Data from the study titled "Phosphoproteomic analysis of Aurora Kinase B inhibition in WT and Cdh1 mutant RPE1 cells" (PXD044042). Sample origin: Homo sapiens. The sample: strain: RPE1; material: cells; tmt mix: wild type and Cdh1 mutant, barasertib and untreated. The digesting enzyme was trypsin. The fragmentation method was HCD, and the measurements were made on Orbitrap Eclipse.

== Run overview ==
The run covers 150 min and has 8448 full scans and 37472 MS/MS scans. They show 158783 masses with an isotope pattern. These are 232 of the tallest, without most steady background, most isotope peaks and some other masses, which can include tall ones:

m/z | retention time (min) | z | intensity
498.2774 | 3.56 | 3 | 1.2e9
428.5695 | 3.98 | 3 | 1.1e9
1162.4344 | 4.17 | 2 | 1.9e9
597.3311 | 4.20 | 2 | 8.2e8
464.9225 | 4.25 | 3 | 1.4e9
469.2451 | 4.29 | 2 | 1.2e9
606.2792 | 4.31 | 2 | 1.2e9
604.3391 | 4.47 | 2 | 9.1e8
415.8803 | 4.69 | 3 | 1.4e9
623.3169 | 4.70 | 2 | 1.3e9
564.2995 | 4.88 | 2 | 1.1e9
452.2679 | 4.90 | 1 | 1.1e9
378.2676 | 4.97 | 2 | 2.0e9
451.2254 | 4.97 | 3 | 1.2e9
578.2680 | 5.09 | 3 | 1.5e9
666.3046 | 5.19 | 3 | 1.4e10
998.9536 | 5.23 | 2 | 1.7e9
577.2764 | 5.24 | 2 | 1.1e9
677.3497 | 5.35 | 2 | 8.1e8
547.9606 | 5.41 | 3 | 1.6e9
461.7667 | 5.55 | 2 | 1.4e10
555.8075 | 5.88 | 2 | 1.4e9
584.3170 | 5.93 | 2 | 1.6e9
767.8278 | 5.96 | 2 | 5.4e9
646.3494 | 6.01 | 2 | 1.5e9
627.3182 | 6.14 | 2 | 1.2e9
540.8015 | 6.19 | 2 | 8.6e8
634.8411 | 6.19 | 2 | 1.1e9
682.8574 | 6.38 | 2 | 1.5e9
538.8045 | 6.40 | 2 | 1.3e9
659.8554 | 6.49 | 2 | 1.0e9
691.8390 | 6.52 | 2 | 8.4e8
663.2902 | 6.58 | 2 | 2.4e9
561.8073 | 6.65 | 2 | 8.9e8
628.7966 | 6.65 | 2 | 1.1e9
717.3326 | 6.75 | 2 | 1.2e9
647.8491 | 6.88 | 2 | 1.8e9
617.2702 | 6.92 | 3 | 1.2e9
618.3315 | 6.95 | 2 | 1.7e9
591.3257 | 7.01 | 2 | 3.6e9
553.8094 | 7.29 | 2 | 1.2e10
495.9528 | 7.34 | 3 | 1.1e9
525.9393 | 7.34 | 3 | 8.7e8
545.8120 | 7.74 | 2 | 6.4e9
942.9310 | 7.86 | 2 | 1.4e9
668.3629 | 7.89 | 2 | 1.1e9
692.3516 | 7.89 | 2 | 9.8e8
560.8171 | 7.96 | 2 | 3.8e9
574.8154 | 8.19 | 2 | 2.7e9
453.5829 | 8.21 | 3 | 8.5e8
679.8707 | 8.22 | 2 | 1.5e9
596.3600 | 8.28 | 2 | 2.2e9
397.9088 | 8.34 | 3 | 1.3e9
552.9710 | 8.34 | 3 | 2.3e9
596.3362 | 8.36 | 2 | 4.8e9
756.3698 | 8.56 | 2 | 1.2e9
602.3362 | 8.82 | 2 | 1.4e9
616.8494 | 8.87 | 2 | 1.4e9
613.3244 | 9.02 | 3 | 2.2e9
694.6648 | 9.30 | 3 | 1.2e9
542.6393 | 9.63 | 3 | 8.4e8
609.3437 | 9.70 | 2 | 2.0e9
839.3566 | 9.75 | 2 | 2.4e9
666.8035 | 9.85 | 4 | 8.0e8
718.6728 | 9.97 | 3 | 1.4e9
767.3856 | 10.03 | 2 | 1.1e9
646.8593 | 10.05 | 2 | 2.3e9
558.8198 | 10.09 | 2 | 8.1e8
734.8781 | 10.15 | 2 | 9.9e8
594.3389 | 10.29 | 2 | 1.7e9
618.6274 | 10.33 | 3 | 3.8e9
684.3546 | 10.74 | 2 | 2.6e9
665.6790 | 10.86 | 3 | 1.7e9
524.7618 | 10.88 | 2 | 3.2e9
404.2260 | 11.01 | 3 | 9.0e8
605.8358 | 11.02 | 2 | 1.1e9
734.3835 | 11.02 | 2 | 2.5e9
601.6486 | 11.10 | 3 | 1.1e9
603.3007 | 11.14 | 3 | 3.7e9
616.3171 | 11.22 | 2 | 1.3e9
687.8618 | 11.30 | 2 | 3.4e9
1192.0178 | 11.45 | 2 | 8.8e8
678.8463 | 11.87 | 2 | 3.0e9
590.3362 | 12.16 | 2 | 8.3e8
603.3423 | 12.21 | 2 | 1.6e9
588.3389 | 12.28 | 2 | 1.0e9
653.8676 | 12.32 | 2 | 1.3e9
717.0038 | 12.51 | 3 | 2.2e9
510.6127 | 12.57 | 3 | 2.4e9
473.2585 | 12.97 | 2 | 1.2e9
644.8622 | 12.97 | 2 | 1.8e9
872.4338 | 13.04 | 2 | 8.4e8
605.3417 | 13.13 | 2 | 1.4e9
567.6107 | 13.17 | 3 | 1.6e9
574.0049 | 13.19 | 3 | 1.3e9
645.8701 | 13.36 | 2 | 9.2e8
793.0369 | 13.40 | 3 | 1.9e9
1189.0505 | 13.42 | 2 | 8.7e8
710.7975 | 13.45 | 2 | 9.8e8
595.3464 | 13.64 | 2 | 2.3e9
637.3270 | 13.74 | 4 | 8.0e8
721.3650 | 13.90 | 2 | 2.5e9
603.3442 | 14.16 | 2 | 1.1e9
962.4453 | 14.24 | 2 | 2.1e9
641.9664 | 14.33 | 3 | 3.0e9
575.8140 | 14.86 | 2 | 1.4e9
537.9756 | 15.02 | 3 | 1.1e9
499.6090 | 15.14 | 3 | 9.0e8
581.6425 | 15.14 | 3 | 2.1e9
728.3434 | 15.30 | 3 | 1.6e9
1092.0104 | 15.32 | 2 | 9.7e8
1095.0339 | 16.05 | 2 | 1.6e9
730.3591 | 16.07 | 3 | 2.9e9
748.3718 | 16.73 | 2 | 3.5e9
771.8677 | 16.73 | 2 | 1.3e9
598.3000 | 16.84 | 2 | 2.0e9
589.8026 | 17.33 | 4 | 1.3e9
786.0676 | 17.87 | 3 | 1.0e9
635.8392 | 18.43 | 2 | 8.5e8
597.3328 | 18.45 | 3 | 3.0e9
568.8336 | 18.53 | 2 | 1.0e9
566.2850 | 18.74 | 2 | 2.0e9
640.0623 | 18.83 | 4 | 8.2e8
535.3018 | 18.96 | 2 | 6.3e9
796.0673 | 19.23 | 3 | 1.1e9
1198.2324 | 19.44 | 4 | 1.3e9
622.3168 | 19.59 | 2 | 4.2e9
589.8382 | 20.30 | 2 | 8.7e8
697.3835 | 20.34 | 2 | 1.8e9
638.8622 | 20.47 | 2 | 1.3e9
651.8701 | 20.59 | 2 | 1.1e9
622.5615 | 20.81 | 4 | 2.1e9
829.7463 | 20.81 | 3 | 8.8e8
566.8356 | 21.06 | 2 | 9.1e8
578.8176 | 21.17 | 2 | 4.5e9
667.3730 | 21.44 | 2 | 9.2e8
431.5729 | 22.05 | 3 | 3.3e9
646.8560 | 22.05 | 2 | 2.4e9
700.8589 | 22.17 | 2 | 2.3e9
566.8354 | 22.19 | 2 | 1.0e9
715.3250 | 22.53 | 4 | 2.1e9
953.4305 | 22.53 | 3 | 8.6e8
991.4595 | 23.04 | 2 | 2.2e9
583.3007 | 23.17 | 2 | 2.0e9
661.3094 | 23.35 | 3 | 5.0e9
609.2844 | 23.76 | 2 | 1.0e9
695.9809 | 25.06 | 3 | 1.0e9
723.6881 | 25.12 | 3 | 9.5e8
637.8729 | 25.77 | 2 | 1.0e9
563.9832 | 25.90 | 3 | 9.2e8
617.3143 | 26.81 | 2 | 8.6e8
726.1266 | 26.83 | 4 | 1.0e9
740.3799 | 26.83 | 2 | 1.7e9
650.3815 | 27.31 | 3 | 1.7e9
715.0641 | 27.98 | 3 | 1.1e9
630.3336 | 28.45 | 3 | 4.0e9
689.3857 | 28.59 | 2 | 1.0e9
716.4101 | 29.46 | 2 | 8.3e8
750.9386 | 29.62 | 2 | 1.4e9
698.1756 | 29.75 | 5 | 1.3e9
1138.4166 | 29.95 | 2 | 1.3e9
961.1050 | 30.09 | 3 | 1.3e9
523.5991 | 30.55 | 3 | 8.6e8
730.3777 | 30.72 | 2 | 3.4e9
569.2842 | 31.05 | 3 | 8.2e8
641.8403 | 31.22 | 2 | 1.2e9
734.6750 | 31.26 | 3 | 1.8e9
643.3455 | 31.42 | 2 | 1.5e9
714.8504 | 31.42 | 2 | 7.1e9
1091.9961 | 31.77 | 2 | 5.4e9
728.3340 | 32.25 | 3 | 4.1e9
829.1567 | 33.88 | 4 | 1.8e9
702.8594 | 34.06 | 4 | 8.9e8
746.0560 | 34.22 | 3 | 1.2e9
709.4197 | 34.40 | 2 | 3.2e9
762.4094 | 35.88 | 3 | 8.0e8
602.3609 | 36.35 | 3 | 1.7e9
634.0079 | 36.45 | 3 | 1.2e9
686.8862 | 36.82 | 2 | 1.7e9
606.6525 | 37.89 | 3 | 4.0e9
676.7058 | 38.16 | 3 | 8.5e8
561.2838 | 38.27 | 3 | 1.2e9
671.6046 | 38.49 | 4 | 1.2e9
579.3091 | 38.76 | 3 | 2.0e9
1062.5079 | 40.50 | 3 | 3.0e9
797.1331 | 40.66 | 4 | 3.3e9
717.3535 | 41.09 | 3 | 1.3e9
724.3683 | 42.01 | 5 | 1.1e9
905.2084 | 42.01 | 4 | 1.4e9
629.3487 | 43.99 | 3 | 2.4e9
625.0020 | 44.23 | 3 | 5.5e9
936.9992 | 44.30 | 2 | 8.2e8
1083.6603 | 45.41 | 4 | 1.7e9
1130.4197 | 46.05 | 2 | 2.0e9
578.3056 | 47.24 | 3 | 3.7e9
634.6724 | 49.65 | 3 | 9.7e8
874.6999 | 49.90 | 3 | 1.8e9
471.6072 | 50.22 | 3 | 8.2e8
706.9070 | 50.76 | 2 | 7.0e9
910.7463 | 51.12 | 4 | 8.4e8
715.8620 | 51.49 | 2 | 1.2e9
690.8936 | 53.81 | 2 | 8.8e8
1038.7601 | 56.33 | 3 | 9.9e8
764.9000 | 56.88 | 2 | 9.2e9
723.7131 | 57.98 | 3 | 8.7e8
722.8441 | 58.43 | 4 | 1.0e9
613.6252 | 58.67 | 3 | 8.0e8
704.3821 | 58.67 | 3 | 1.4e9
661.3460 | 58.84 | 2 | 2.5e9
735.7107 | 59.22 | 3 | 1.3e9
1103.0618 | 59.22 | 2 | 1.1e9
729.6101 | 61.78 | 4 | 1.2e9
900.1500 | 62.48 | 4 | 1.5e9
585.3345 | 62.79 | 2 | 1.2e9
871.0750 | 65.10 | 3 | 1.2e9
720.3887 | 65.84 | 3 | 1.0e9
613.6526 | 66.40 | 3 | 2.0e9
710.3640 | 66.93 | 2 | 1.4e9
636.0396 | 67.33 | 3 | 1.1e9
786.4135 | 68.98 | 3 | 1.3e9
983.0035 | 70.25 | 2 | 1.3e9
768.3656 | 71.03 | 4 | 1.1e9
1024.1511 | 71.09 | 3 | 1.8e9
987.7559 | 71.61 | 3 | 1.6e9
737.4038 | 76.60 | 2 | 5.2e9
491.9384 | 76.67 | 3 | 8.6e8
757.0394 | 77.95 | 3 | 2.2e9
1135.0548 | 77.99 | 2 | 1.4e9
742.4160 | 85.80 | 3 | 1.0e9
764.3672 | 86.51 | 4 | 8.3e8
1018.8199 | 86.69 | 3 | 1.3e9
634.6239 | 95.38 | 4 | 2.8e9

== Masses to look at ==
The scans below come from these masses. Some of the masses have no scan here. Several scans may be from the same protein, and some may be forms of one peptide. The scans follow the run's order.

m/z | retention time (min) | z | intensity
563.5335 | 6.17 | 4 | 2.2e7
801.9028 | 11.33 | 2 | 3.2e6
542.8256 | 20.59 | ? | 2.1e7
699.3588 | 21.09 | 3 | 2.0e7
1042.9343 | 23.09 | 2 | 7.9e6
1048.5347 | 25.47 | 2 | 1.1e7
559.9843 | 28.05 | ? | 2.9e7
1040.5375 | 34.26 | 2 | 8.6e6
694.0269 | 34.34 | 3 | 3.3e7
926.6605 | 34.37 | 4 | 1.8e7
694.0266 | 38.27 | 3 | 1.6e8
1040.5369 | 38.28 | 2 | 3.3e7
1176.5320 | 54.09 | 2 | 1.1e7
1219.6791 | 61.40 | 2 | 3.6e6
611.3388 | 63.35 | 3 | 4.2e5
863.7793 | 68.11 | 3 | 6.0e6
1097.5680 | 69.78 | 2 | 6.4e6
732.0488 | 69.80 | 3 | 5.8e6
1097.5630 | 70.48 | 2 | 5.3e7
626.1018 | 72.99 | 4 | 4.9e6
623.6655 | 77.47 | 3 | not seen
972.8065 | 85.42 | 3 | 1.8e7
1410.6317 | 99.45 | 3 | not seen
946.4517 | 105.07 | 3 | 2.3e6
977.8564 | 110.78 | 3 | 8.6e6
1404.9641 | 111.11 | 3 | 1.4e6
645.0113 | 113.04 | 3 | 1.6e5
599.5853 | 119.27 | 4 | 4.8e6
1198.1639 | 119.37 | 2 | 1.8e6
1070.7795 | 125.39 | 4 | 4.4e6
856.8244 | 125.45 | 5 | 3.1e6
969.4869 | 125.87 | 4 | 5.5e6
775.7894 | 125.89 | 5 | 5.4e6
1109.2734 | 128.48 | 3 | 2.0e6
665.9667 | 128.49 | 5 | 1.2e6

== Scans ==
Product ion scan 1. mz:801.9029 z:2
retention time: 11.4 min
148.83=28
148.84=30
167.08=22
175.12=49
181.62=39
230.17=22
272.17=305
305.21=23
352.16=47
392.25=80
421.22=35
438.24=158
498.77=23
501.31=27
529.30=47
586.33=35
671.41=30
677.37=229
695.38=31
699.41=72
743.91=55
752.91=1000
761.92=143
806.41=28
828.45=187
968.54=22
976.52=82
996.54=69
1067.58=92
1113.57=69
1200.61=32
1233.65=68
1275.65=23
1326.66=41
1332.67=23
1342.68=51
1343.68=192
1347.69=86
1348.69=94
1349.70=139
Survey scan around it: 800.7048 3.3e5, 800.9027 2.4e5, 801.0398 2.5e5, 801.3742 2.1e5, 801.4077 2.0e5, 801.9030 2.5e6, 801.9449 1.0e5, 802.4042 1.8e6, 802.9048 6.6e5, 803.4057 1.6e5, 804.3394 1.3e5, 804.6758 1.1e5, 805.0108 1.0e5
Annotation:
y1: 175.12
y2: 272.17
intact tag: 305.21
b1: 392.25
y4-H3PO4: 438.24
b7²⁺: 498.77
a2: 501.31
b2: 529.30
b3: 586.33
a4: 671.41
y7-H3PO4: 677.37
b4: 699.41
precursor-H3PO4²⁺: 752.91
y8-H3PO4: 806.41
b5: 828.45
a7: 968.54
y10-H3PO4: 976.52
b7: 996.54
b8: 1067.58
y11-H3PO4: 1113.57
b10-H3PO4: 1233.65
Top hit: (+304.21)-SHGLEPAAPS(+79.97)PR
Est. probability: 99%

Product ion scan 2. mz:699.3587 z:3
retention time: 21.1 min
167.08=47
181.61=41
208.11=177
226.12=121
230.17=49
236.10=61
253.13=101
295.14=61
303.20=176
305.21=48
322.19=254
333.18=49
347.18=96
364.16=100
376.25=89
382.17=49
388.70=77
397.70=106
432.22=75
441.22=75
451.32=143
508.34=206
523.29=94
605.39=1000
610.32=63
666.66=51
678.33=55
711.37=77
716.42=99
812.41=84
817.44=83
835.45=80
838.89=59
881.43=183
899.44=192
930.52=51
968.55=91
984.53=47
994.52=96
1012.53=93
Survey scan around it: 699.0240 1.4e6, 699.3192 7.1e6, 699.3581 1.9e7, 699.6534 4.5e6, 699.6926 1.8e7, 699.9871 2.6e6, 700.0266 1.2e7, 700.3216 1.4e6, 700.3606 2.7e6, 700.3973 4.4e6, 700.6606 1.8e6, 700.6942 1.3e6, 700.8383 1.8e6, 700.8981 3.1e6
Annotation:
int(PQ): 226.12
y3²⁺: 303.20
intact tag: 305.21
b1: 376.25
y1: 451.32
y2: 508.34
b2: 523.29
y3: 605.39
b3: 610.32
b4: 711.37
y4-NH3: 716.42
b5: 812.41
b6-CH4SO: 835.45
b6-H2O: 881.43
b6: 899.44
a7: 984.53
b7-H2O: 994.52
b7: 1012.53
Top hit: (+304.21)-AM(+15.99)STTSISS(+79.97)PQPGK(+304.21)
Est. probability: 80%
Not ruled out: (+304.21)-AM(+15.99)STTSIS(+79.97)SPQPGK(+304.21) [15%]

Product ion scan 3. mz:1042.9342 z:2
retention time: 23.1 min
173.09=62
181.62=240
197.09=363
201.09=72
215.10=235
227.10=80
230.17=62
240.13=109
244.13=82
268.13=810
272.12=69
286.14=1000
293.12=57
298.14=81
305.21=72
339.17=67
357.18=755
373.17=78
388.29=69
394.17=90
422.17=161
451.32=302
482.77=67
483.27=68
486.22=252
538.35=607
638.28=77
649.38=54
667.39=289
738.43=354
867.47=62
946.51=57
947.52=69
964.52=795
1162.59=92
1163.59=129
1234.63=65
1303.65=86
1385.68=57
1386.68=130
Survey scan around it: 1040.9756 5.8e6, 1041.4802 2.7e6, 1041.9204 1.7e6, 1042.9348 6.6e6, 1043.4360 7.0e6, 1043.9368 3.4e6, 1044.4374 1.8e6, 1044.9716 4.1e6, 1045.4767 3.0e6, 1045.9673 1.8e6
Annotation:
int(TA): 173.09
b2-H2O: 197.09
int(AE): 201.09
b2: 215.10
int(EP): 227.10
int(TAA): 244.13
b3-H2O: 268.13
int(AAE): 272.12
b3: 286.14
int(PEA): 298.14
intact tag: 305.21
b4-H2O: 339.17
b4: 357.18
int(TAAE): 373.17
y1: 451.32
b5: 486.22
y2: 538.35
y3-H2O: 649.38
y3: 667.39
y4: 738.43
y5: 867.47
y6-H2O: 946.51
y6-H2O+i: 947.52
y6: 964.52
y8-H3PO4: 1162.59
y8-H3PO4+i: 1163.59
Top hit: (+42.01)-ATAAETS(+79.97)AS(+79.97)EPEAESK(+304.21)
Est. probability: 60%
Not ruled out: (+42.01)-ATAAET(+79.97)SAS(+79.97)EPEAESK(+304.21) [35%]; (+42.01)-ATAAET(+79.97)S(+79.97)ASEPEAESK(+304.21) [5%]

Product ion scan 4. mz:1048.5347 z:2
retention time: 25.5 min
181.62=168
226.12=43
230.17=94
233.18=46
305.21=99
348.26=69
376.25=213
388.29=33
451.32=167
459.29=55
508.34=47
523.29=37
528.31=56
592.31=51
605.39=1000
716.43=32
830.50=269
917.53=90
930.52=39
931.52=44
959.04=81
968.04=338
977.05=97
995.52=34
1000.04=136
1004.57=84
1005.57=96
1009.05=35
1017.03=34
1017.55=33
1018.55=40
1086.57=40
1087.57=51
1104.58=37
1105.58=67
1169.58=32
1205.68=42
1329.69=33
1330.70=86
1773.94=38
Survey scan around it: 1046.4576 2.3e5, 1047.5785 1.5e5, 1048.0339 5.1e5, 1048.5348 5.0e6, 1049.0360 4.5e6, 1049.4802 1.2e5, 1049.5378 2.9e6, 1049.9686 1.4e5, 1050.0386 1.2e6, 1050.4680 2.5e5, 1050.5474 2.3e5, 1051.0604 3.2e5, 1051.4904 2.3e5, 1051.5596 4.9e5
Annotation:
int(PQ): 226.12
intact tag: 305.21
a1: 348.26
b1: 376.25
y1: 451.32
b2-CH4SO: 459.29
y2: 508.34
b2: 523.29
b3-H3PO4: 592.31
y3: 605.39
y4-NH3: 716.43
y5: 830.50
y6: 917.53
y7: 1004.57
y7+i: 1005.57
Top hit: (+304.21)-AM(+15.99)S(+79.97)TTSISSPQPGK(+304.21)
Est. probability: 75%
Not ruled out: (+304.21)-AM(+15.99)ST(+79.97)TSISSPQPGK(+304.21) [10%]; (+304.21)-AM(+15.99)STTS(+79.97)ISSPQPGK(+304.21) [10%]; (+304.21)-AM(+15.99)STT(+79.97)SISSPQPGK(+304.21) [5%]

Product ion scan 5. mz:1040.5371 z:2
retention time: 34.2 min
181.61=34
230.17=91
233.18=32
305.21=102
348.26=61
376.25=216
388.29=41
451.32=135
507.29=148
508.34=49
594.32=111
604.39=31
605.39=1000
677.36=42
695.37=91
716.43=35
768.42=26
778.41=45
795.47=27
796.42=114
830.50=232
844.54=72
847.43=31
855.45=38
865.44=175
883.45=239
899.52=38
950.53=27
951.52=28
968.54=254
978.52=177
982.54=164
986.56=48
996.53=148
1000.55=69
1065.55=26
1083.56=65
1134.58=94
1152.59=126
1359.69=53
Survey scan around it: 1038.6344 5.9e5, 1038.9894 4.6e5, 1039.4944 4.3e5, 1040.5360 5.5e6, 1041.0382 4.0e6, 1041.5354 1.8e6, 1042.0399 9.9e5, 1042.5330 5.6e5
Annotation:
intact tag: 305.21
a1: 348.26
b1: 376.25
y1: 451.32
b2: 507.29
y2: 508.34
b3: 594.32
y3: 605.39
b4-H2O: 677.36
b4: 695.37
y4-NH3: 716.43
a5: 768.42
b5-H2O: 778.41
b5: 796.42
y5: 830.50
a6: 855.45
b6-H2O: 865.44
b6: 883.45
y6-H3PO4: 899.52
a7: 968.54
b7-H2O: 978.52
y7-H3PO4: 986.56
b7: 996.53
b8-H2O: 1065.55
b8: 1083.56
b9-H3PO4: 1152.59
Top hit: (+304.21)-AMSTTSISS(+79.97)PQPGK(+304.21)
Est. probability: 99%

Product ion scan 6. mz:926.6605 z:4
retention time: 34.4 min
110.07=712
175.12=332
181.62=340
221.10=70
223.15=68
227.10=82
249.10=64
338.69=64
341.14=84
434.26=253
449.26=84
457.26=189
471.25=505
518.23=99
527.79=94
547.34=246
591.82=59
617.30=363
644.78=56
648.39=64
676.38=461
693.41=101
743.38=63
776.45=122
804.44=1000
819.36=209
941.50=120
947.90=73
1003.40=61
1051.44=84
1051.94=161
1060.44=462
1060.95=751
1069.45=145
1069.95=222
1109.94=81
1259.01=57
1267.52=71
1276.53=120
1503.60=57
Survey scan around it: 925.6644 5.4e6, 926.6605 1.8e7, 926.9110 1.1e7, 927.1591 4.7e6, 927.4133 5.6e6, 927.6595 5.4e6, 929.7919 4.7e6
Annotation:
immonium H: 110.07
y1: 175.12
int(PE): 227.10
int(PEN): 341.14
b1: 434.26
b5²⁺: 471.25
y4: 518.23
b6²⁺: 527.79
b2: 547.34
b7²⁺: 591.82
y5: 617.30
y11-H3PO4²⁺: 644.78
a3: 648.39
b3: 676.38
b10²⁺: 743.38
a4: 776.45
b4: 804.44
y7: 819.36
b5: 941.50
y9-H3PO4: 1003.40
y18-H3PO4²⁺: 1060.44
y18-H3PO4²⁺+i: 1060.95
Top hit: (+304.21)-ELEQHIQTSDPENFQSEERS(+79.97)DSDVNNDR with an M+1 precursor
Est. probability: 90%
Not ruled out: (+304.21)-ELEQHIQTSDPENFQS(+79.97)EERSDSDVNNDR with an M+1 precursor [5%]

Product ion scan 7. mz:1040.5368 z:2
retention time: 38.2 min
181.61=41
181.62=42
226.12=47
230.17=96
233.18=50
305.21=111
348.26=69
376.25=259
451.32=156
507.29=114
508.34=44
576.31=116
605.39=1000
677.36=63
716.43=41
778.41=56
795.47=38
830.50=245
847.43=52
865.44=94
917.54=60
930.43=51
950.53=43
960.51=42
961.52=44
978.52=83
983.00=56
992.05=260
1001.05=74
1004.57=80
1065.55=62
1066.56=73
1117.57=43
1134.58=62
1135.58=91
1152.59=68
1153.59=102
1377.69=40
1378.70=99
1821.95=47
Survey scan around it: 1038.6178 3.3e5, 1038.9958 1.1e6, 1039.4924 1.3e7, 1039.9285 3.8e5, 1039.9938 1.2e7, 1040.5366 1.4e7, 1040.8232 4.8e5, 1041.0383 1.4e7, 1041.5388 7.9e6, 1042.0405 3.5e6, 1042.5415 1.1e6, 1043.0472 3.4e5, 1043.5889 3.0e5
Same precursor as scan 5, but 4 min later. A modification may sit on another residue here, which would move the fragments between the two sites. The peaks in common include that scan's b1, b2, y1, y2, y3 and y5.
Annotation:
int(PQ): 226.12
intact tag: 305.21
a1: 348.26
b1: 376.25
y1: 451.32
b2: 507.29
y2: 508.34
b3-H3PO4: 576.31
y3: 605.39
b4-H3PO4: 677.36
y4-NH3: 716.43
b5-H3PO4: 778.41
y5: 830.50
b6-H3PO4: 865.44
y6: 917.54
b7-H3PO4: 978.52
y7: 1004.57
b8-H3PO4: 1065.55
b8-H3PO4+i: 1066.56
b9-H3PO4: 1152.59
b11-H3PO4: 1377.69
Top hit: (+304.21)-AMS(+79.97)TTSISSPQPGK(+304.21)
Est. probability: 75%
Not ruled out: (+304.21)-AMST(+79.97)TSISSPQPGK(+304.21) [10%]; (+304.21)-AMSTTS(+79.97)ISSPQPGK(+304.21) [10%]; (+304.21)-AMSTT(+79.97)SISSPQPGK(+304.21) [5%]

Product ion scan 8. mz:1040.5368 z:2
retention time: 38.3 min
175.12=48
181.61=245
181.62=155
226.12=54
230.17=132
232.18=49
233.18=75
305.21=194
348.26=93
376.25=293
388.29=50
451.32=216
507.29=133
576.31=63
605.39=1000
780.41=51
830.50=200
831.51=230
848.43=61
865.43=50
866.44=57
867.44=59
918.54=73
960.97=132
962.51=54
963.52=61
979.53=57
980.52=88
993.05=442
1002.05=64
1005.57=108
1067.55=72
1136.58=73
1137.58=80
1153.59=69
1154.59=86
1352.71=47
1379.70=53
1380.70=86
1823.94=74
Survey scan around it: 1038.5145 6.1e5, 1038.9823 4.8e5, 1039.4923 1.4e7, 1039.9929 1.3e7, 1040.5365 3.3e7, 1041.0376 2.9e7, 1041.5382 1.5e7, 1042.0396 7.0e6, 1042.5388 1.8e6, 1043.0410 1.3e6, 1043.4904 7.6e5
The same precursor as scan 5, but 4 min later. A modification may sit on another residue here, which would move the fragments between the two sites. The peaks in common include scan 5's b1, b2, y1, y3 and y5.
Annotation:
intact tag: 305.21
a1: 348.26
b1: 376.25
y1: 451.32
b2: 507.29
b3-H3PO4: 576.31
y3: 605.39
y5: 830.50
b6-H3PO4: 865.43
Top hit: (+304.21)-AMS(+79.97)TTSISSPQPGK(+304.21)
Est. probability: 60%
Not ruled out: (+304.21)-AMSTTSISS(+79.97)PQPGK(+304.21) [15%]; (+304.21)-AMST(+79.97)TSISSPQPGK(+304.21) [10%]; (+304.21)-AMSTT(+79.97)SISSPQPGK(+304.21) [5%]

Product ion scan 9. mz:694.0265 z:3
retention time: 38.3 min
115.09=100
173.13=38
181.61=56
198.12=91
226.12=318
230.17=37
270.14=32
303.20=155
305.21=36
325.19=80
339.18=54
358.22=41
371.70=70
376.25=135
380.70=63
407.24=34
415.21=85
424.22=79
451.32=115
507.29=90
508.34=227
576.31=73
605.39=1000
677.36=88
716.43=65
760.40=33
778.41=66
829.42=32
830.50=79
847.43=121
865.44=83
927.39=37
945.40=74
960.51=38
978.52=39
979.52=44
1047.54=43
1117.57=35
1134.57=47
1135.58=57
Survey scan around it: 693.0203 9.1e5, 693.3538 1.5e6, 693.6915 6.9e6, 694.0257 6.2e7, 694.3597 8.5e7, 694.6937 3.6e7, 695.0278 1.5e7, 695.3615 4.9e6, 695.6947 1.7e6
The same neutral mass as scan 5, in a different charge state, but 4 min later. A modification may sit on another residue here, which would move the fragments between the two sites. Shared peaks include that scan's b1, b2, y1, y2, y3 and y5.
Annotation:
int(PQ-CO): 198.12
int(PQ): 226.12
y3²⁺: 303.20
intact tag: 305.21
b1: 376.25
y5-NH3²⁺: 407.24
y1: 451.32
b2: 507.29
y2: 508.34
b3-H3PO4: 576.31
y3: 605.39
b4-H3PO4: 677.36
y4-NH3: 716.43
b5-H3PO4: 778.41
y5: 830.50
b6-H3PO4: 865.44
b6-H2O: 945.40
b7-H3PO4: 978.52
b7-H3PO4+i: 979.52
Top hit: (+304.21)-AMS(+79.97)TTSISSPQPGK(+304.21)
Est. probability: 90%
Not ruled out: (+304.21)-AMST(+79.97)TSISSPQPGK(+304.21) [10%]

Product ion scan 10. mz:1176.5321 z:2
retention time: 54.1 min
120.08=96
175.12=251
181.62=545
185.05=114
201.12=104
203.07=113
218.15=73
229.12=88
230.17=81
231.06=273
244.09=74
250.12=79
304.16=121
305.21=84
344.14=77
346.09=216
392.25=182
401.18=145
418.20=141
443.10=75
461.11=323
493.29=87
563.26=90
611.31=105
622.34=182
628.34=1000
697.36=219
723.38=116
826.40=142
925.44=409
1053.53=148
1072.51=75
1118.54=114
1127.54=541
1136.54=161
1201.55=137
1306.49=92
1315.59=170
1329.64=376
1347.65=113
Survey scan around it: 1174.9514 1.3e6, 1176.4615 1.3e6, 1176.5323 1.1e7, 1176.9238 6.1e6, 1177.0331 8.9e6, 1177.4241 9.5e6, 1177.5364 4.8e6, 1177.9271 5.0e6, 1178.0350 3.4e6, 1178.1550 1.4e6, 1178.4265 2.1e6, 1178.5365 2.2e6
Annotation:
immonium F: 120.08
y1: 175.12
int(SD-H2O): 185.05
int(SD): 203.07
int(EN): 244.09
y2: 304.16
intact tag: 305.21
b1: 392.25
y3-NH3: 401.18
y3: 418.20
b2: 493.29
y5-NH3: 611.31
b3: 622.34
y5: 628.34
y6-H3PO4: 697.36
b4: 723.38
y7-H3PO4: 826.40
b6: 925.44
y9-H3PO4: 1053.53
b7: 1072.51
precursor-H3PO4²⁺: 1127.54
b8: 1201.55
b9: 1315.59
y11-H3PO4: 1329.64
Top hit: (+304.21)-STETSDFENIES(+79.97)PLNER
Est. probability: 99%

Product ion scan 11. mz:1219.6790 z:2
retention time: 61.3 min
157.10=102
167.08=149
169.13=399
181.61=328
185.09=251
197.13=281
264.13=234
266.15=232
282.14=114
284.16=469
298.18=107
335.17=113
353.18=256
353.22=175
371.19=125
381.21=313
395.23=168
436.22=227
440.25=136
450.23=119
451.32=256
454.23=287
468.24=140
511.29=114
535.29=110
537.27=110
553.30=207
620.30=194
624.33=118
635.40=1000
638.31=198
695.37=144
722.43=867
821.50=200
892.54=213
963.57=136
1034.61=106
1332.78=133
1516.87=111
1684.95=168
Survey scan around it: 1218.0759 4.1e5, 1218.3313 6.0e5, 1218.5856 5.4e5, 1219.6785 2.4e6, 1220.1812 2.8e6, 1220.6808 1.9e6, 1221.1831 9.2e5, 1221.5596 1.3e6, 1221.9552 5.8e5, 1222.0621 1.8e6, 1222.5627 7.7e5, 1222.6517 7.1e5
Annotation: none made
Top hit: unidentified

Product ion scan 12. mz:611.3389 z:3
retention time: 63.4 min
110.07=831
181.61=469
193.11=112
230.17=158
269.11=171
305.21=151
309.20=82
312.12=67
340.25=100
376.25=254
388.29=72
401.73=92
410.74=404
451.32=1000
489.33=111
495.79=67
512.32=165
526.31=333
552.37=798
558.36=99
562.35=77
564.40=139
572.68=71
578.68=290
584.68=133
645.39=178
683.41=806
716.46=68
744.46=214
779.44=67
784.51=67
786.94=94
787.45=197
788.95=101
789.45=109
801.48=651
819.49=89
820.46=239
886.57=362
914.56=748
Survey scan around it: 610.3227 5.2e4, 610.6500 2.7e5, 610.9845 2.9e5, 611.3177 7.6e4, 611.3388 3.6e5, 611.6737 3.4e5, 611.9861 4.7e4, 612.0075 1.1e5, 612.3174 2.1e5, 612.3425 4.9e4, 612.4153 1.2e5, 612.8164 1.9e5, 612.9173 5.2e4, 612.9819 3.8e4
Annotation:
immonium H: 110.07
int(HM): 269.11
intact tag: 305.21
b1: 376.25
y4-H2O²⁺: 401.73
y4²⁺: 410.74
y1: 451.32
b2: 489.33
y6²⁺: 495.79
b8-H3PO4²⁺: 526.31
y2: 552.37
b3-H3PO4: 558.36
precursor-H3PO4³⁺: 578.68
b4-H3PO4: 645.39
y3: 683.41
b5-H3PO4: 744.46
b6-H3PO4: 801.48
y4: 820.46
b7-H3PO4: 914.56
Top hit: (+304.21)-ALS(+79.97)SVGLHMTK(+304.21)
Est. probability: 75%
Not ruled out: (+304.21)-ALSS(+79.97)VGLHMTK(+304.21) [20%]

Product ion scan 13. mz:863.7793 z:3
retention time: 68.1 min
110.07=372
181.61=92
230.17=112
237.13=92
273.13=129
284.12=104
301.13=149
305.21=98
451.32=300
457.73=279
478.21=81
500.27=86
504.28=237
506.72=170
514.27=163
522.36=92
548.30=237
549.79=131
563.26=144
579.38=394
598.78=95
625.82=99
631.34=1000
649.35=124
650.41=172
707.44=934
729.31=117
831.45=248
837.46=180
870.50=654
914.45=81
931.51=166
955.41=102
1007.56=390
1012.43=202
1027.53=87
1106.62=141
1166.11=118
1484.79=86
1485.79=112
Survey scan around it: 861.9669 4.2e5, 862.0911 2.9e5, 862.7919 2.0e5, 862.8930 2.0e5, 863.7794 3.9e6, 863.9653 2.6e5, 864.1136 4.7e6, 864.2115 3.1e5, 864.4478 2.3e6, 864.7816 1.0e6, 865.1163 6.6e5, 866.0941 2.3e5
Annotation:
immonium H: 110.07
int(VH): 237.13
int(HY-CO): 273.13
int(PEG): 284.12
int(HY): 301.13
intact tag: 305.21
y1: 451.32
y7²⁺: 504.28
y2: 522.36
b3: 548.30
y3: 579.38
b4-H3PO4: 631.34
y4: 650.41
y5: 707.44
b4: 729.31
y6: 870.50
b7-H3PO4: 914.45
b6: 955.41
y7: 1007.56
b7: 1012.43
b8-H3PO4: 1027.53
y8: 1106.62
b13-H3PO4: 1484.79
b13-H3PO4+i: 1485.79
Top hit: (+304.21)-GGET(+79.97)PEGLATSVVHYGAGAK(+304.21)
Est. probability: 99%

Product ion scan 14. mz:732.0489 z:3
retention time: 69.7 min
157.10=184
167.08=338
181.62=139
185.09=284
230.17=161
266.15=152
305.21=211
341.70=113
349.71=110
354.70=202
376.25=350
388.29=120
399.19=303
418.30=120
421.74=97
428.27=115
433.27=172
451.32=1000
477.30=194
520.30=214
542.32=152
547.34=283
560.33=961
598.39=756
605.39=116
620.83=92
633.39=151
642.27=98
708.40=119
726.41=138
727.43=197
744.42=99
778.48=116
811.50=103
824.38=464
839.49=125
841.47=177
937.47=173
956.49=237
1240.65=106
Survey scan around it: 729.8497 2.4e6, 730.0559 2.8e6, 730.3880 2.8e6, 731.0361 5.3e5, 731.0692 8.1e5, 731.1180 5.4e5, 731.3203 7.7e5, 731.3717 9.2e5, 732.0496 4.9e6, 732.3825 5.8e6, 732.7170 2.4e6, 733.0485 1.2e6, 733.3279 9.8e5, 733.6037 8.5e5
Annotation:
int(PS-CO): 157.10
int(PS-H2O): 167.08
int(PS): 185.09
intact tag: 305.21
b1: 376.25
int(PSVD): 399.19
y1: 451.32
b2: 477.30
b3-H3PO4: 560.33
y2: 598.39
int(PSVDNE): 642.27
y3: 727.43
b5-H3PO4: 744.42
b5-H2O: 824.38
y4: 841.47
b6-H2O: 937.47
y5: 956.49
Top hit: (+304.21)-ATT(+79.97)PSLPSVDNEFK(+304.21)
Est. probability: 98%

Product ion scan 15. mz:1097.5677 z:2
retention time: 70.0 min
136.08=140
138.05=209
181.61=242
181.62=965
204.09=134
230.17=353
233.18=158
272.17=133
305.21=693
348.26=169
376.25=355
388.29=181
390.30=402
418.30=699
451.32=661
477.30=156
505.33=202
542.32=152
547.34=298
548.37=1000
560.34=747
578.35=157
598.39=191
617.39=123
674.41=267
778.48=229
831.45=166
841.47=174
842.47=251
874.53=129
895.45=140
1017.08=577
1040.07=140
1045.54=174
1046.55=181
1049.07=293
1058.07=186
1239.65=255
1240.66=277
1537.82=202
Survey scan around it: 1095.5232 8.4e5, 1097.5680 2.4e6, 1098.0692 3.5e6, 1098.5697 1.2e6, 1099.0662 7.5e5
The same neutral mass as scan 14, in a different charge state and at about the same time. A modification may sit on another residue here, which would move the fragments between the two sites. The peaks in common include that scan's b1, b2, y1, y2 and y4.
Annotation:
intact tag: 305.21
a1: 348.26
b1: 376.25
y1: 451.32
b2: 477.30
b3-H2O: 560.34
b3: 578.35
y2: 598.39
y4: 841.47
y8: 1239.65
y8+i: 1240.66
Top hit: (+304.21)-ATTPS(+79.97)LPSVDNEFK(+304.21)
Est. probability: 85%
Not ruled out: (+304.21)-ATT(+79.97)PSLPSVDNEFK(+304.21) [15%]

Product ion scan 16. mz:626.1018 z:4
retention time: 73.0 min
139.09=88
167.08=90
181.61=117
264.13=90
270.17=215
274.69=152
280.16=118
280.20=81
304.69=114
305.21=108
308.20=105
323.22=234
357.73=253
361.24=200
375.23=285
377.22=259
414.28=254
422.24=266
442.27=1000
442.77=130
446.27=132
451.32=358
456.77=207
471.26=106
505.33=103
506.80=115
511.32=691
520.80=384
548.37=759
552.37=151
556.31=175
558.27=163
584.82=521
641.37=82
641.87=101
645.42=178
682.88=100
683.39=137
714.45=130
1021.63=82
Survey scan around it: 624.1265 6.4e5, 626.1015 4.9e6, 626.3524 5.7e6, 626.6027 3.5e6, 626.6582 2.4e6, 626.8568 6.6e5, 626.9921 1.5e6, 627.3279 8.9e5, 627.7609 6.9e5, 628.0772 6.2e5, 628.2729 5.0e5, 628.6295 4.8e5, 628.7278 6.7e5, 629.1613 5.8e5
Annotation:
b2²⁺: 270.17
y2²⁺: 274.69
intact tag: 305.21
int(PPL): 308.20
y3²⁺: 323.22
y4-H3PO4²⁺: 357.73
b4²⁺: 375.23
a1: 414.28
b1: 442.27
y1: 451.32
b5²⁺: 456.77
int(PPLY): 471.26
y7-H3PO4²⁺: 511.32
b6²⁺: 520.80
y2: 548.37
b7²⁺: 556.31
b8²⁺: 584.82
b9²⁺: 641.37
b9²⁺+i: 641.87
y3: 645.42
b10-H2O²⁺: 682.88
b10-H2O²⁺+i: 683.39
y4-H3PO4: 714.45
y7-H3PO4: 1021.63
Top hit: (+304.21)-HPPLYQAGLTPPLS(+79.97)PPK(+304.21)
Est. probability: 99%

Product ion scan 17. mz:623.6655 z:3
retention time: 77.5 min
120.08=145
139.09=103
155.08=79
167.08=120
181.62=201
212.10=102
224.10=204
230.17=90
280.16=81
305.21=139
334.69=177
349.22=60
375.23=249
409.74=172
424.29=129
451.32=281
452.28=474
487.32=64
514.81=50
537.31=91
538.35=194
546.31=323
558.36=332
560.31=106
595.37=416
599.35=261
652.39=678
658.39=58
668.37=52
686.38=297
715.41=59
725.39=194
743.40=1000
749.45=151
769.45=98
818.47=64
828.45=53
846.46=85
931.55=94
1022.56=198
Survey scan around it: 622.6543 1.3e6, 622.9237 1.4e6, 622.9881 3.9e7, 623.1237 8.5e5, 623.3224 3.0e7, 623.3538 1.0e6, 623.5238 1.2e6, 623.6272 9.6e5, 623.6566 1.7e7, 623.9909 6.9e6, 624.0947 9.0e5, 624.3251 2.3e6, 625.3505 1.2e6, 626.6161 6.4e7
Annotation:
immonium F: 120.08
int(GP): 155.08
int(PGG): 212.10
intact tag: 305.21
y5²⁺: 375.23
y6-H3PO4²⁺: 409.74
a1: 424.29
y1: 451.32
b1: 452.28
y8-H3PO4²⁺: 514.81
y2: 538.35
y3: 595.37
b2: 599.35
y4: 652.39
a3: 658.39
b3-H2O: 668.37
b3: 686.38
a4: 715.41
b4-H2O: 725.39
b4: 743.40
y5: 749.45
y6-H3PO4: 818.47
y7-H3PO4: 931.55
b7-H3PO4: 1022.56
Top hit: (+304.21)-FFSGPLS(+79.97)PGGSK(+304.21)
Est. probability: 99%

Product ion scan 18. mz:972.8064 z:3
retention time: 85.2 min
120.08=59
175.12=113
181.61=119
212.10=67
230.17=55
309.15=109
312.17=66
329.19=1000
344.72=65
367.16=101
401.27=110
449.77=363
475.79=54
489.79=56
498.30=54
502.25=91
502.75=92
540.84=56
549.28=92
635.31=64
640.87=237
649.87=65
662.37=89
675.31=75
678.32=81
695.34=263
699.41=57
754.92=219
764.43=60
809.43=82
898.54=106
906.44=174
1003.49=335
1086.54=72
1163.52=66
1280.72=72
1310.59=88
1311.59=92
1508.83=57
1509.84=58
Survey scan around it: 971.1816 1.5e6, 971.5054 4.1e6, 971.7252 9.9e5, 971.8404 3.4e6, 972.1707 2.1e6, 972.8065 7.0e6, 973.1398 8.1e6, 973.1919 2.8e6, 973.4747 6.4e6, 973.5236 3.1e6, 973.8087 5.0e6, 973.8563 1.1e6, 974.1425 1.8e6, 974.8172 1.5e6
Annotation:
immonium F: 120.08
y1: 175.12
int(PN): 212.10
int(PPN): 309.15
y3-NH3: 312.17
y3: 329.19
int(PGPD): 367.16
b6-H3PO4²⁺: 449.77
b7-H3PO4²⁺: 498.30
y10²⁺: 502.25
y10²⁺+i: 502.75
b10-H3PO4²⁺: 640.87
y7-NH3: 678.32
y7: 695.34
b4-NH3: 699.41
b12-H3PO4²⁺: 754.92
b6-H3PO4: 898.54
y9: 906.44
y10: 1003.49
y11: 1163.52
b10-H3PO4: 1280.72
y12: 1310.59
y12+i: 1311.59
b12-H3PO4: 1508.83
b12-H3PO4+i: 1509.84
Top hit: (+304.21)-SRPALS(+79.97)PLGDIDFC(+57.02)PPNPGPDGPR
Est. probability: 90%

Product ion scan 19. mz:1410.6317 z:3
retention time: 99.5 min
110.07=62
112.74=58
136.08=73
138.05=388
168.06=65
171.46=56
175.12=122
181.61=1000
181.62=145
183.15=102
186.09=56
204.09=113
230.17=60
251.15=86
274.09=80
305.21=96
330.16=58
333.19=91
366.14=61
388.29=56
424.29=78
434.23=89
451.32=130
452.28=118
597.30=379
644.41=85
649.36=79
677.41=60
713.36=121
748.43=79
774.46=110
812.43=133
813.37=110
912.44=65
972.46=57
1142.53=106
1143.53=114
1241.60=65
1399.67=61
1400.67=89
Annotation:
immonium Y: 136.08
y1: 175.12
int(GAG): 186.09
intact tag: 305.21
int(VTE): 330.16
y3: 333.19
a1: 424.29
y4: 434.23
b1: 452.28
y5: 597.30
b3-CH4SO: 649.36
b3: 713.36
b4-CH4SO: 748.43
b4: 812.43
y7: 813.37
y8: 912.44
b5: 972.46
y10: 1142.53
y10+i: 1143.53
y11: 1241.60
y13: 1399.67
y13+i: 1400.67
Top hit: (+304.21)-FM(+15.99)NVC(+57.02)FC(+57.02)C(+57.02)PIGQGYGLTESC(+57.02)GAGTVTEVTDYTTGR with an M+1 precursor
Est. probability: 90%

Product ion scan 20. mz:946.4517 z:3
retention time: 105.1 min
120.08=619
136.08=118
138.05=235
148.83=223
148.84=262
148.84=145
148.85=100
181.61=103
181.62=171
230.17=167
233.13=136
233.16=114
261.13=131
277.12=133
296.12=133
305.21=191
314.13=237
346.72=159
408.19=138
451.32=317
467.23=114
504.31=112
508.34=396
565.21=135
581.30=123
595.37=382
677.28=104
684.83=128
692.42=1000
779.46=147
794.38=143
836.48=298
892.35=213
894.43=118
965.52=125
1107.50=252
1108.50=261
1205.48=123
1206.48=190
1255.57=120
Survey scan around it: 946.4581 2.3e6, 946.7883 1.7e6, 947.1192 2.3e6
Annotation: none made
Top hit: not identified

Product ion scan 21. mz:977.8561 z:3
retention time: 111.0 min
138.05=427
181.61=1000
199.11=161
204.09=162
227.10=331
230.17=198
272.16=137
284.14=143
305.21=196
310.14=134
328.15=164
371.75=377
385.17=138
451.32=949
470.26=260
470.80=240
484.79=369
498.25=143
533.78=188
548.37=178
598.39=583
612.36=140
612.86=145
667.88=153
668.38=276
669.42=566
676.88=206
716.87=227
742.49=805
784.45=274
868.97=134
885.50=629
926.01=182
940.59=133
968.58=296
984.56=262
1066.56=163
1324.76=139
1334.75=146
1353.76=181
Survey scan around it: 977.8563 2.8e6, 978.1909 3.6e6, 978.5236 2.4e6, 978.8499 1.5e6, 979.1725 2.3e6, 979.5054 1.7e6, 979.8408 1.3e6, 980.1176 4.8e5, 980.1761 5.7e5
Annotation:
int(TP): 199.11
int(PE): 227.10
int(TGL): 272.16
int(PW): 284.14
intact tag: 305.21
int(TPE-H2O): 310.14
int(TPE): 328.15
b4-H3PO4²⁺: 371.75
int(PETG): 385.17
y1: 451.32
b6-H3PO4²⁺: 484.79
int(PETGL): 498.25
b6²⁺: 533.78
y2: 598.39
y3: 669.42
b9-H3PO4²⁺: 676.88
b9-H2O²⁺: 716.87
b4-H3PO4: 742.49
y4: 784.45
b13-H3PO4²⁺: 868.97
y5: 885.50
b6-H3PO4: 968.58
y6: 984.56
b6: 1066.56
Top hit: (+304.21)-VRLS(+79.97)PEPWTPETGLVTDAFK(+304.21)
Est. probability: 99%

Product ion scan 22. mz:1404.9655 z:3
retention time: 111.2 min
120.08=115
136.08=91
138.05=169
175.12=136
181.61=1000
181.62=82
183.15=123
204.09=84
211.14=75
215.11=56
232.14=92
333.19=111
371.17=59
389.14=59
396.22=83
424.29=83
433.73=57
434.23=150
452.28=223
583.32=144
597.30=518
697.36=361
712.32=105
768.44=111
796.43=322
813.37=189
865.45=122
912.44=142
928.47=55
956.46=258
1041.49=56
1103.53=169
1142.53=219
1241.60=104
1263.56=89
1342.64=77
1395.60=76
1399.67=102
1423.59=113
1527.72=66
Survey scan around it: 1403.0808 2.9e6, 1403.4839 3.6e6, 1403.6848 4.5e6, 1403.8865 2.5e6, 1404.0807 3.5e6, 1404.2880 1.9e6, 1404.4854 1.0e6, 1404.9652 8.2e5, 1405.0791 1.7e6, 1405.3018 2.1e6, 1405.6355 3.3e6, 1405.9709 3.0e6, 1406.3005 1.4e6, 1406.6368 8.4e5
Annotation:
immonium F: 120.08
immonium Y: 136.08
y1: 175.12
int(PI-CO): 183.15
int(PI): 211.14
y2-NH3: 215.11
y2: 232.14
y3: 333.19
int(C(+57.02)PI): 371.17
int(PIGQ): 396.22
a1: 424.29
y4: 434.23
b1: 452.28
b2: 583.32
y5: 597.30
b3: 697.36
y6: 712.32
a4: 768.44
b4: 796.43
y7: 813.37
y8: 912.44
a5: 928.47
b5: 956.46
y9: 1041.49
b6: 1103.53
y10: 1142.53
y11: 1241.60
b7: 1263.56
y12: 1342.64
a8: 1395.60
y13: 1399.67
b8: 1423.59
y15: 1527.72
Top hit: (+304.21)-FMNVC(+57.02)FC(+57.02)C(+57.02)PIGQGYGLTESC(+57.02)GAGTVTEVTDYTTGR
Est. probability: 99%

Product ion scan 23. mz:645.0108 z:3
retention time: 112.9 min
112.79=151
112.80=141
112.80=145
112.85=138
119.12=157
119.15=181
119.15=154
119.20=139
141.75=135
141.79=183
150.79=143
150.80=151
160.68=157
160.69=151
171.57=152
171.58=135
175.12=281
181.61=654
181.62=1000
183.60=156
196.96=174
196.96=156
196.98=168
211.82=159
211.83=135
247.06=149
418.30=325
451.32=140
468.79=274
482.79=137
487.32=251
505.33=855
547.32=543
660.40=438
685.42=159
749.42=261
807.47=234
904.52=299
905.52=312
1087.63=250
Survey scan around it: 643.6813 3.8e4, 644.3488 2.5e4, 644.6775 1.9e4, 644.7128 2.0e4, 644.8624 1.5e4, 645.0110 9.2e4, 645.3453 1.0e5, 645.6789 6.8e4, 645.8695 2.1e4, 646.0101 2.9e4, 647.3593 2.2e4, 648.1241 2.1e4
Annotation:
y1: 175.12
b1: 418.30
b2-H2O: 487.32
b2: 505.33
y5: 547.32
y6: 660.40
b4-CH4SO: 685.42
b4: 749.42
y7: 807.47
y8: 904.52
y8+i: 905.52
Top hit: (+304.21)-ISPM(+15.99)LS(+79.97)PFISSVVR
Est. probability: 99%

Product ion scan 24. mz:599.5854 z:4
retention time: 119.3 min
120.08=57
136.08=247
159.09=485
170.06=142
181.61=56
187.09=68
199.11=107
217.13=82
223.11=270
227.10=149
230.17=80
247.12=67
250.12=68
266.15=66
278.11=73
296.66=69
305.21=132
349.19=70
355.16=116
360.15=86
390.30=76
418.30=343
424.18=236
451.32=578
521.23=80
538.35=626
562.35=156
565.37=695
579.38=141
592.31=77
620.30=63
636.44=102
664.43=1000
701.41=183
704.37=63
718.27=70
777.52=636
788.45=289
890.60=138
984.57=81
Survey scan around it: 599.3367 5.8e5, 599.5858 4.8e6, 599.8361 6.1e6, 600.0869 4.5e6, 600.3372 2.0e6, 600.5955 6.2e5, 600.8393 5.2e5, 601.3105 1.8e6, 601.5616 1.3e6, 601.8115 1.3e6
Annotation:
immonium F: 120.08
immonium Y: 136.08
int(PE-CO): 199.11
int(PE): 227.10
intact tag: 305.21
int(PEQ): 355.16
a1: 390.30
b1: 418.30
y1: 451.32
y2: 538.35
b2: 565.37
a3: 636.44
b3: 664.43
y3: 701.41
y10-H3PO4²⁺: 704.37
b4: 777.52
y4: 788.45
b5: 890.60
y6: 984.57
Top hit: (+304.21)-LFVLLPEQS(+79.97)PVSYSK(+304.21)
Est. probability: 99%

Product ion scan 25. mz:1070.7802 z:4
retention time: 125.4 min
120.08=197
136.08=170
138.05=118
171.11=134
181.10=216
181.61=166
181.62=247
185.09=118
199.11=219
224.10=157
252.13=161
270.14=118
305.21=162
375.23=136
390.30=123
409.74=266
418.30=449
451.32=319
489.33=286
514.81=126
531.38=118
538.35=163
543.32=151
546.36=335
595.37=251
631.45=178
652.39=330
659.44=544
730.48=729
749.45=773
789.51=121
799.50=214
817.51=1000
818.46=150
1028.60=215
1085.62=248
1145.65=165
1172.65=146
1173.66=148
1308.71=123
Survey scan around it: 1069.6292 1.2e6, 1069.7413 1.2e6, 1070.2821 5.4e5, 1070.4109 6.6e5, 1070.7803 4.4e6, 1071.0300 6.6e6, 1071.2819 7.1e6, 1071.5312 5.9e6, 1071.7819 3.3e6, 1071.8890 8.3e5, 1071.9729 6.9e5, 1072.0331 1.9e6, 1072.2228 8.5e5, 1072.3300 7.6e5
Against scan 17, the neutral mass is about 2411.12 Da heavier. Shared peaks include scan 17's y1, y2, y3, y4, y5 and y5²⁺.
Annotation:
immonium F: 120.08
immonium Y: 136.08
int(GL): 171.11
int(TP-H2O): 181.10
int(SP): 185.09
int(TP): 199.11
int(PTA-H2O): 252.13
int(PTA): 270.14
intact tag: 305.21
y5²⁺: 375.23
a1: 390.30
y6-H3PO4²⁺: 409.74
b1: 418.30
y1: 451.32
b2: 489.33
y8-H3PO4²⁺: 514.81
y2: 538.35
y9-H3PO4²⁺: 543.32
b3: 546.36
y3: 595.37
a4: 631.45
y4: 652.39
b4: 659.44
b5: 730.48
y5: 749.45
a6: 789.51
b6-H2O: 799.50
b6: 817.51
y6-H3PO4: 818.46
y8-H3PO4: 1028.60
y9-H3PO4: 1085.62
b10: 1145.65
y10-H3PO4: 1172.65
y10-H3PO4+i: 1173.66
b11: 1308.71
Top hit: (+304.21)-LAGLASPSSGYSSQSETPTSSFPTAFFSGPLS(+79.97)PGGSK(+304.21)
Est. probability: 90%

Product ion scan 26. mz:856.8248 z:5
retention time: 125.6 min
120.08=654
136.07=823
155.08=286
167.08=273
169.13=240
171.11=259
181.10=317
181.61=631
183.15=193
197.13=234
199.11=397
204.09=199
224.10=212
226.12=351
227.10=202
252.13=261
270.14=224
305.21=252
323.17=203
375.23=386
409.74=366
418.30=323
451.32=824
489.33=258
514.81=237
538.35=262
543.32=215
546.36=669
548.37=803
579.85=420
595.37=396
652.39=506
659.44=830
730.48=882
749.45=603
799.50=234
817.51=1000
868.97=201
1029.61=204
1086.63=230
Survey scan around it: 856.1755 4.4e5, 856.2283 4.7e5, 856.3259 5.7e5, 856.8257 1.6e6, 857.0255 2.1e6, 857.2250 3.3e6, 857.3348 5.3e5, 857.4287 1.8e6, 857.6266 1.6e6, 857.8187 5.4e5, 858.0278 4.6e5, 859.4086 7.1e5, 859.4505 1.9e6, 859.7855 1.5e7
The same neutral mass as scan 25, in a different charge state and at about the same time. Recurring here: scan 25's b5, b6, y1, y2, y3, y4, y5 and y5²⁺.
Annotation:
immonium F: 120.08
immonium Y: 136.07
int(GP): 155.08
int(GL): 171.11
int(TP-H2O): 181.10
int(TP): 199.11
int(PTA-H2O): 252.13
int(PTA): 270.14
intact tag: 305.21
y5²⁺: 375.23
y6-H3PO4²⁺: 409.74
b1: 418.30
y1: 451.32
b2: 489.33
y8-H3PO4²⁺: 514.81
y2: 538.35
y9-H3PO4²⁺: 543.32
b3: 546.36
y3: 595.37
y4: 652.39
b4: 659.44
b5: 730.48
y5: 749.45
b6-H2O: 799.50
b6: 817.51
Top hit: (+304.21)-LAGLASPSSGYSSQSETPTSSFPTAFFSGPLS(+79.97)PGGSK(+304.21)
Est. probability: 90%

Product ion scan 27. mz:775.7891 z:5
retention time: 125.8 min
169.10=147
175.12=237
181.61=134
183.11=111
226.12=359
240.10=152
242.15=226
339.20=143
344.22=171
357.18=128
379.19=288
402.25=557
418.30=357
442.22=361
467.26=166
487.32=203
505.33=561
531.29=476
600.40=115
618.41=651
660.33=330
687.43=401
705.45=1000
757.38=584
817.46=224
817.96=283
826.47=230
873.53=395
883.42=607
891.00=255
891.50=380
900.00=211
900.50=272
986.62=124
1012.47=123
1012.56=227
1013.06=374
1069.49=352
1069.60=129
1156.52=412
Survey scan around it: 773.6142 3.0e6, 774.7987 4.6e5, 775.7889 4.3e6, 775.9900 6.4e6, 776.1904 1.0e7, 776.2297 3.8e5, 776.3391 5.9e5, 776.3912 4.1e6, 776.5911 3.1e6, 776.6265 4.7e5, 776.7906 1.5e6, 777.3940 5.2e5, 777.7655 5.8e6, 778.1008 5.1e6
Annotation:
int(PA): 169.10
y1: 175.12
int(PQ): 226.12
int(LQ): 242.15
int(PQL): 339.20
int(LQD): 357.18
y7²⁺: 379.19
y4: 402.25
b1: 418.30
y9-H3PO4²⁺: 442.22
int(PQLQ): 467.26
b2-H2O: 487.32
b2: 505.33
y5: 531.29
b3-H2O: 600.40
b3: 618.41
y6: 660.33
b4-H2O: 687.43
b4: 705.45
y7: 757.38
b13-H2O²⁺: 817.46
b13-H2O²⁺+i: 817.96
b13²⁺: 826.47
b6: 873.53
y9-H3PO4: 883.42
b14-H2O²⁺: 891.00
b14-H2O²⁺+i: 891.50
b14²⁺: 900.00
b14²⁺+i: 900.50
b7: 986.62
y10-H3PO4: 1012.47
b16²⁺: 1012.56
b16²⁺+i: 1013.06
y11-H3PO4: 1069.49
y12-H3PO4: 1156.52
Top hit: (+304.21)-LSLSPALQDALHTFPQLQVEQSGEGS(+79.97)PEEGAVR
Est. probability: 99%

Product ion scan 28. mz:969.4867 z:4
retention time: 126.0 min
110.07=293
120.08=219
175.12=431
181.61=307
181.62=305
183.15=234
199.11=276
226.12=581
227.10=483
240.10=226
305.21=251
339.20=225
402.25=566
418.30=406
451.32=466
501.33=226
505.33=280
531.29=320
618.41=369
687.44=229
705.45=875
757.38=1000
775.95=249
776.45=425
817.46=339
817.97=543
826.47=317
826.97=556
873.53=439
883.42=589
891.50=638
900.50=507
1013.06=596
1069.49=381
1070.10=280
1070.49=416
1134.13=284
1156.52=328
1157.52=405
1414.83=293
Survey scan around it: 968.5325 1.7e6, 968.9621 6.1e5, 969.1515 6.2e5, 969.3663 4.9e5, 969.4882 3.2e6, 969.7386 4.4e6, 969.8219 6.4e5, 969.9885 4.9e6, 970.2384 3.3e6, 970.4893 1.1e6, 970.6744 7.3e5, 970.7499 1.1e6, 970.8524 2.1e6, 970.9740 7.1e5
Same neutral mass as scan 27, at another charge and at about the same time. Recurring here: scan 27's b3, b4, b6, b13²⁺, y1, y4, y5 and y7.
Annotation:
immonium H: 110.07
immonium F: 120.08
y1: 175.12
int(PE-CO): 199.11
int(PQ): 226.12
int(PE): 227.10
intact tag: 305.21
int(PQL): 339.20
y4: 402.25
b1: 418.30
b2: 505.33
y5: 531.29
b3: 618.41
b4-H2O: 687.44
b4: 705.45
y7: 757.38
b12²⁺: 775.95
b12²⁺+i: 776.45
b13-H2O²⁺: 817.46
b13-H2O²⁺+i: 817.97
b13²⁺: 826.47
b13²⁺+i: 826.97
b6: 873.53
y9-H3PO4: 883.42
y11-H3PO4: 1069.49
y11-H3PO4+i: 1070.49
y12-H3PO4: 1156.52
y12-H3PO4+i: 1157.52
Top hit: (+304.21)-LSLSPALQDALHTFPQLQVEQSGEGS(+79.97)PEEGAVR
Est. probability: 90%

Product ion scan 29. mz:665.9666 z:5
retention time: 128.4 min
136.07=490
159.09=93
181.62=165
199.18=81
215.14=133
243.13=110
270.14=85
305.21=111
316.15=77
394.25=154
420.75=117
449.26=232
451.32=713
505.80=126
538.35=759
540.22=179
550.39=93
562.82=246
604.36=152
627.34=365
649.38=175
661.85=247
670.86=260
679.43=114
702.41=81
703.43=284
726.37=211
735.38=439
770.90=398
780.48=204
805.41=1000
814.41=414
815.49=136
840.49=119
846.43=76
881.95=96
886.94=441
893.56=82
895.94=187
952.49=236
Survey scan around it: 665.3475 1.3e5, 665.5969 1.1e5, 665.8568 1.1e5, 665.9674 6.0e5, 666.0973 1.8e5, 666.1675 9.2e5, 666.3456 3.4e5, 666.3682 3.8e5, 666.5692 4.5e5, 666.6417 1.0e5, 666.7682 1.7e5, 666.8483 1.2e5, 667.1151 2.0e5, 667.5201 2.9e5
Annotation:
immonium Y: 136.07
int(IT): 215.14
int(EL): 243.13
intact tag: 305.21
int(SVE): 316.15
b5²⁺: 420.75
b6²⁺: 449.26
y1: 451.32
b7²⁺: 505.80
y2: 538.35
b8²⁺: 562.82
b3: 604.36
b9²⁺: 627.34
y3-H2O: 649.38
b10-H2O²⁺: 661.85
b10²⁺: 670.86
b4: 703.43
b11-H2O²⁺: 726.37
b11²⁺: 735.38
b12²⁺: 770.90
y4: 780.48
b13-H2O²⁺: 805.41
b13²⁺: 814.41
b5: 840.49
b14-H2O²⁺: 886.94
y5: 893.56
b14²⁺: 895.94
b15²⁺: 952.49
Top hit: (+304.21)-EAVVHGLNESEASYLITSVELLESK(+304.21)
Est. probability: 99%

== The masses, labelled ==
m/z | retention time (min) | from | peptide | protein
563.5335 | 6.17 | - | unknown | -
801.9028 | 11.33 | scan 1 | (+304.21)-SHGLEPAAPS(+79.97)PR | PRR12
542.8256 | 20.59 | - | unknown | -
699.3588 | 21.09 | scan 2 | (+304.21)-AM(+15.99)STTSISS(+79.97)PQPGK(+304.21) (site uncertain) | DBNL
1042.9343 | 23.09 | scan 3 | (+42.01)-ATAAETS(+79.97)AS(+79.97)EPEAESK(+304.21) (site uncertain) | SART3
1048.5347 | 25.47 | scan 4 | (+304.21)-AM(+15.99)S(+79.97)TTSISSPQPGK(+304.21) (site uncertain) | DBNL
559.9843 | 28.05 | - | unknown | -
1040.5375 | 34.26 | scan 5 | (+304.21)-AMSTTSISS(+79.97)PQPGK(+304.21) | DBNL
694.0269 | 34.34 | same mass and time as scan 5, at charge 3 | (+304.21)-AMSTTSISS(+79.97)PQPGK(+304.21) | DBNL
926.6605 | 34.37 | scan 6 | (+304.21)-ELEQHIQTSDPENFQSEERS(+79.97)DSDVNNDR with an M+1 precursor (site uncertain) | USP47
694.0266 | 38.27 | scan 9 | (+304.21)-AMS(+79.97)TTSISSPQPGK(+304.21) (site uncertain) | DBNL
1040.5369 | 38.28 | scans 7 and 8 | (+304.21)-AMS(+79.97)TTSISSPQPGK(+304.21) (site uncertain) | DBNL
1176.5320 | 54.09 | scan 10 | (+304.21)-STETSDFENIES(+79.97)PLNER | USP47
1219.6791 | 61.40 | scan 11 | unknown | -
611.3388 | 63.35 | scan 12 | (+304.21)-ALS(+79.97)SVGLHMTK(+304.21) (site uncertain) | SART3
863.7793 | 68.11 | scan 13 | (+304.21)-GGET(+79.97)PEGLATSVVHYGAGAK(+304.21) | PRR12
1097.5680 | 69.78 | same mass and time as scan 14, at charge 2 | (+304.21)-ATT(+79.97)PSLPSVDNEFK(+304.21) | NHS
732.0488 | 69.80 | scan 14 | (+304.21)-ATT(+79.97)PSLPSVDNEFK(+304.21) | NHS
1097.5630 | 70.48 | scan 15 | (+304.21)-ATTPS(+79.97)LPSVDNEFK(+304.21) (site uncertain) | NHS
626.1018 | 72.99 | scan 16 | (+304.21)-HPPLYQAGLTPPLS(+79.97)PPK(+304.21) | PRR12
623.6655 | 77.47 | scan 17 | (+304.21)-FFSGPLS(+79.97)PGGSK(+304.21) | NHS
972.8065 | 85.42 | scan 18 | (+304.21)-SRPALS(+79.97)PLGDIDFC(+57.02)PPNPGPDGPR | PRR12
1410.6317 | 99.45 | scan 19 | (+304.21)-FM(+15.99)NVC(+57.02)FC(+57.02)C(+57.02)PIGQGYGLTESC(+57.02)GAGTVTEVTDYTTGR with an M+1 precursor | ACSL4
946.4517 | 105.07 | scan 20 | unknown | -
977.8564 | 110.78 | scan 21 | (+304.21)-VRLS(+79.97)PEPWTPETGLVTDAFK(+304.21) | ACSL4
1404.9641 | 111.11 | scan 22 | (+304.21)-FMNVC(+57.02)FC(+57.02)C(+57.02)PIGQGYGLTESC(+57.02)GAGTVTEVTDYTTGR | ACSL4
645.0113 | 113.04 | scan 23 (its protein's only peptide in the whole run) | (+304.21)-ISPM(+15.99)LS(+79.97)PFISSVVR | BABAM2 (rests on one peptide)
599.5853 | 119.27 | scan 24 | (+304.21)-LFVLLPEQS(+79.97)PVSYSK(+304.21) | USP47
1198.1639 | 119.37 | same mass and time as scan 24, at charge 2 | (+304.21)-LFVLLPEQS(+79.97)PVSYSK(+304.21) | USP47
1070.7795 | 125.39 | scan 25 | (+304.21)-LAGLASPSSGYSSQSETPTSSFPTAFFSGPLS(+79.97)PGGSK(+304.21) | NHS
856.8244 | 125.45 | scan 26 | (+304.21)-LAGLASPSSGYSSQSETPTSSFPTAFFSGPLS(+79.97)PGGSK(+304.21) | NHS
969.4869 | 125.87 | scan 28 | (+304.21)-LSLSPALQDALHTFPQLQVEQSGEGS(+79.97)PEEGAVR | PRR12
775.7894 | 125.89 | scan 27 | (+304.21)-LSLSPALQDALHTFPQLQVEQSGEGS(+79.97)PEEGAVR | PRR12
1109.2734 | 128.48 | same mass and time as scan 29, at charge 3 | (+304.21)-EAVVHGLNESEASYLITSVELLESK(+304.21) | ACSL4
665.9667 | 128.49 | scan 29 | (+304.21)-EAVVHGLNESEASYLITSVELLESK(+304.21) | ACSL4

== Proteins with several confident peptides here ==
- Scans 1, 13, 16, 18, 27 and 28: 5 peptides of Proline-rich protein 12 (PRR12, Q9ULL5). These scans cover residues 735-754, 856-867, 1130-1153, 1295-1311 and 1900-1932 of its 2036 residues.
- Scans 3 and 12: 2 peptides of Spliceosome associated factor 3, U4/U6 recycling protein (SART3, Q15020). These scans cover residues 2-17 and 213-223 of its 963 residues.
- Scans 6, 10 and 24: 3 peptides of Ubiquitin carboxyl-terminal hydrolase 47 (USP47, Q96K76). These scans cover residues 824-838, 899-915 and 925-952 of its 1375 residues.
- Scans 14, 15, 17, 25 and 26: 3 peptides of Actin remodeling regulator NHS (NHS, Q6T4R5). These scans cover residues 995-1008 and 1015-1051 of its 1651 residues.
- Scans 19, 21, 22 and 29: 3 peptides of Long-chain-fatty-acid--CoA ligase 4 (ACSL4, O60488). These scans cover residues 187-211, 453-487 and 671-690 of its 711 residues.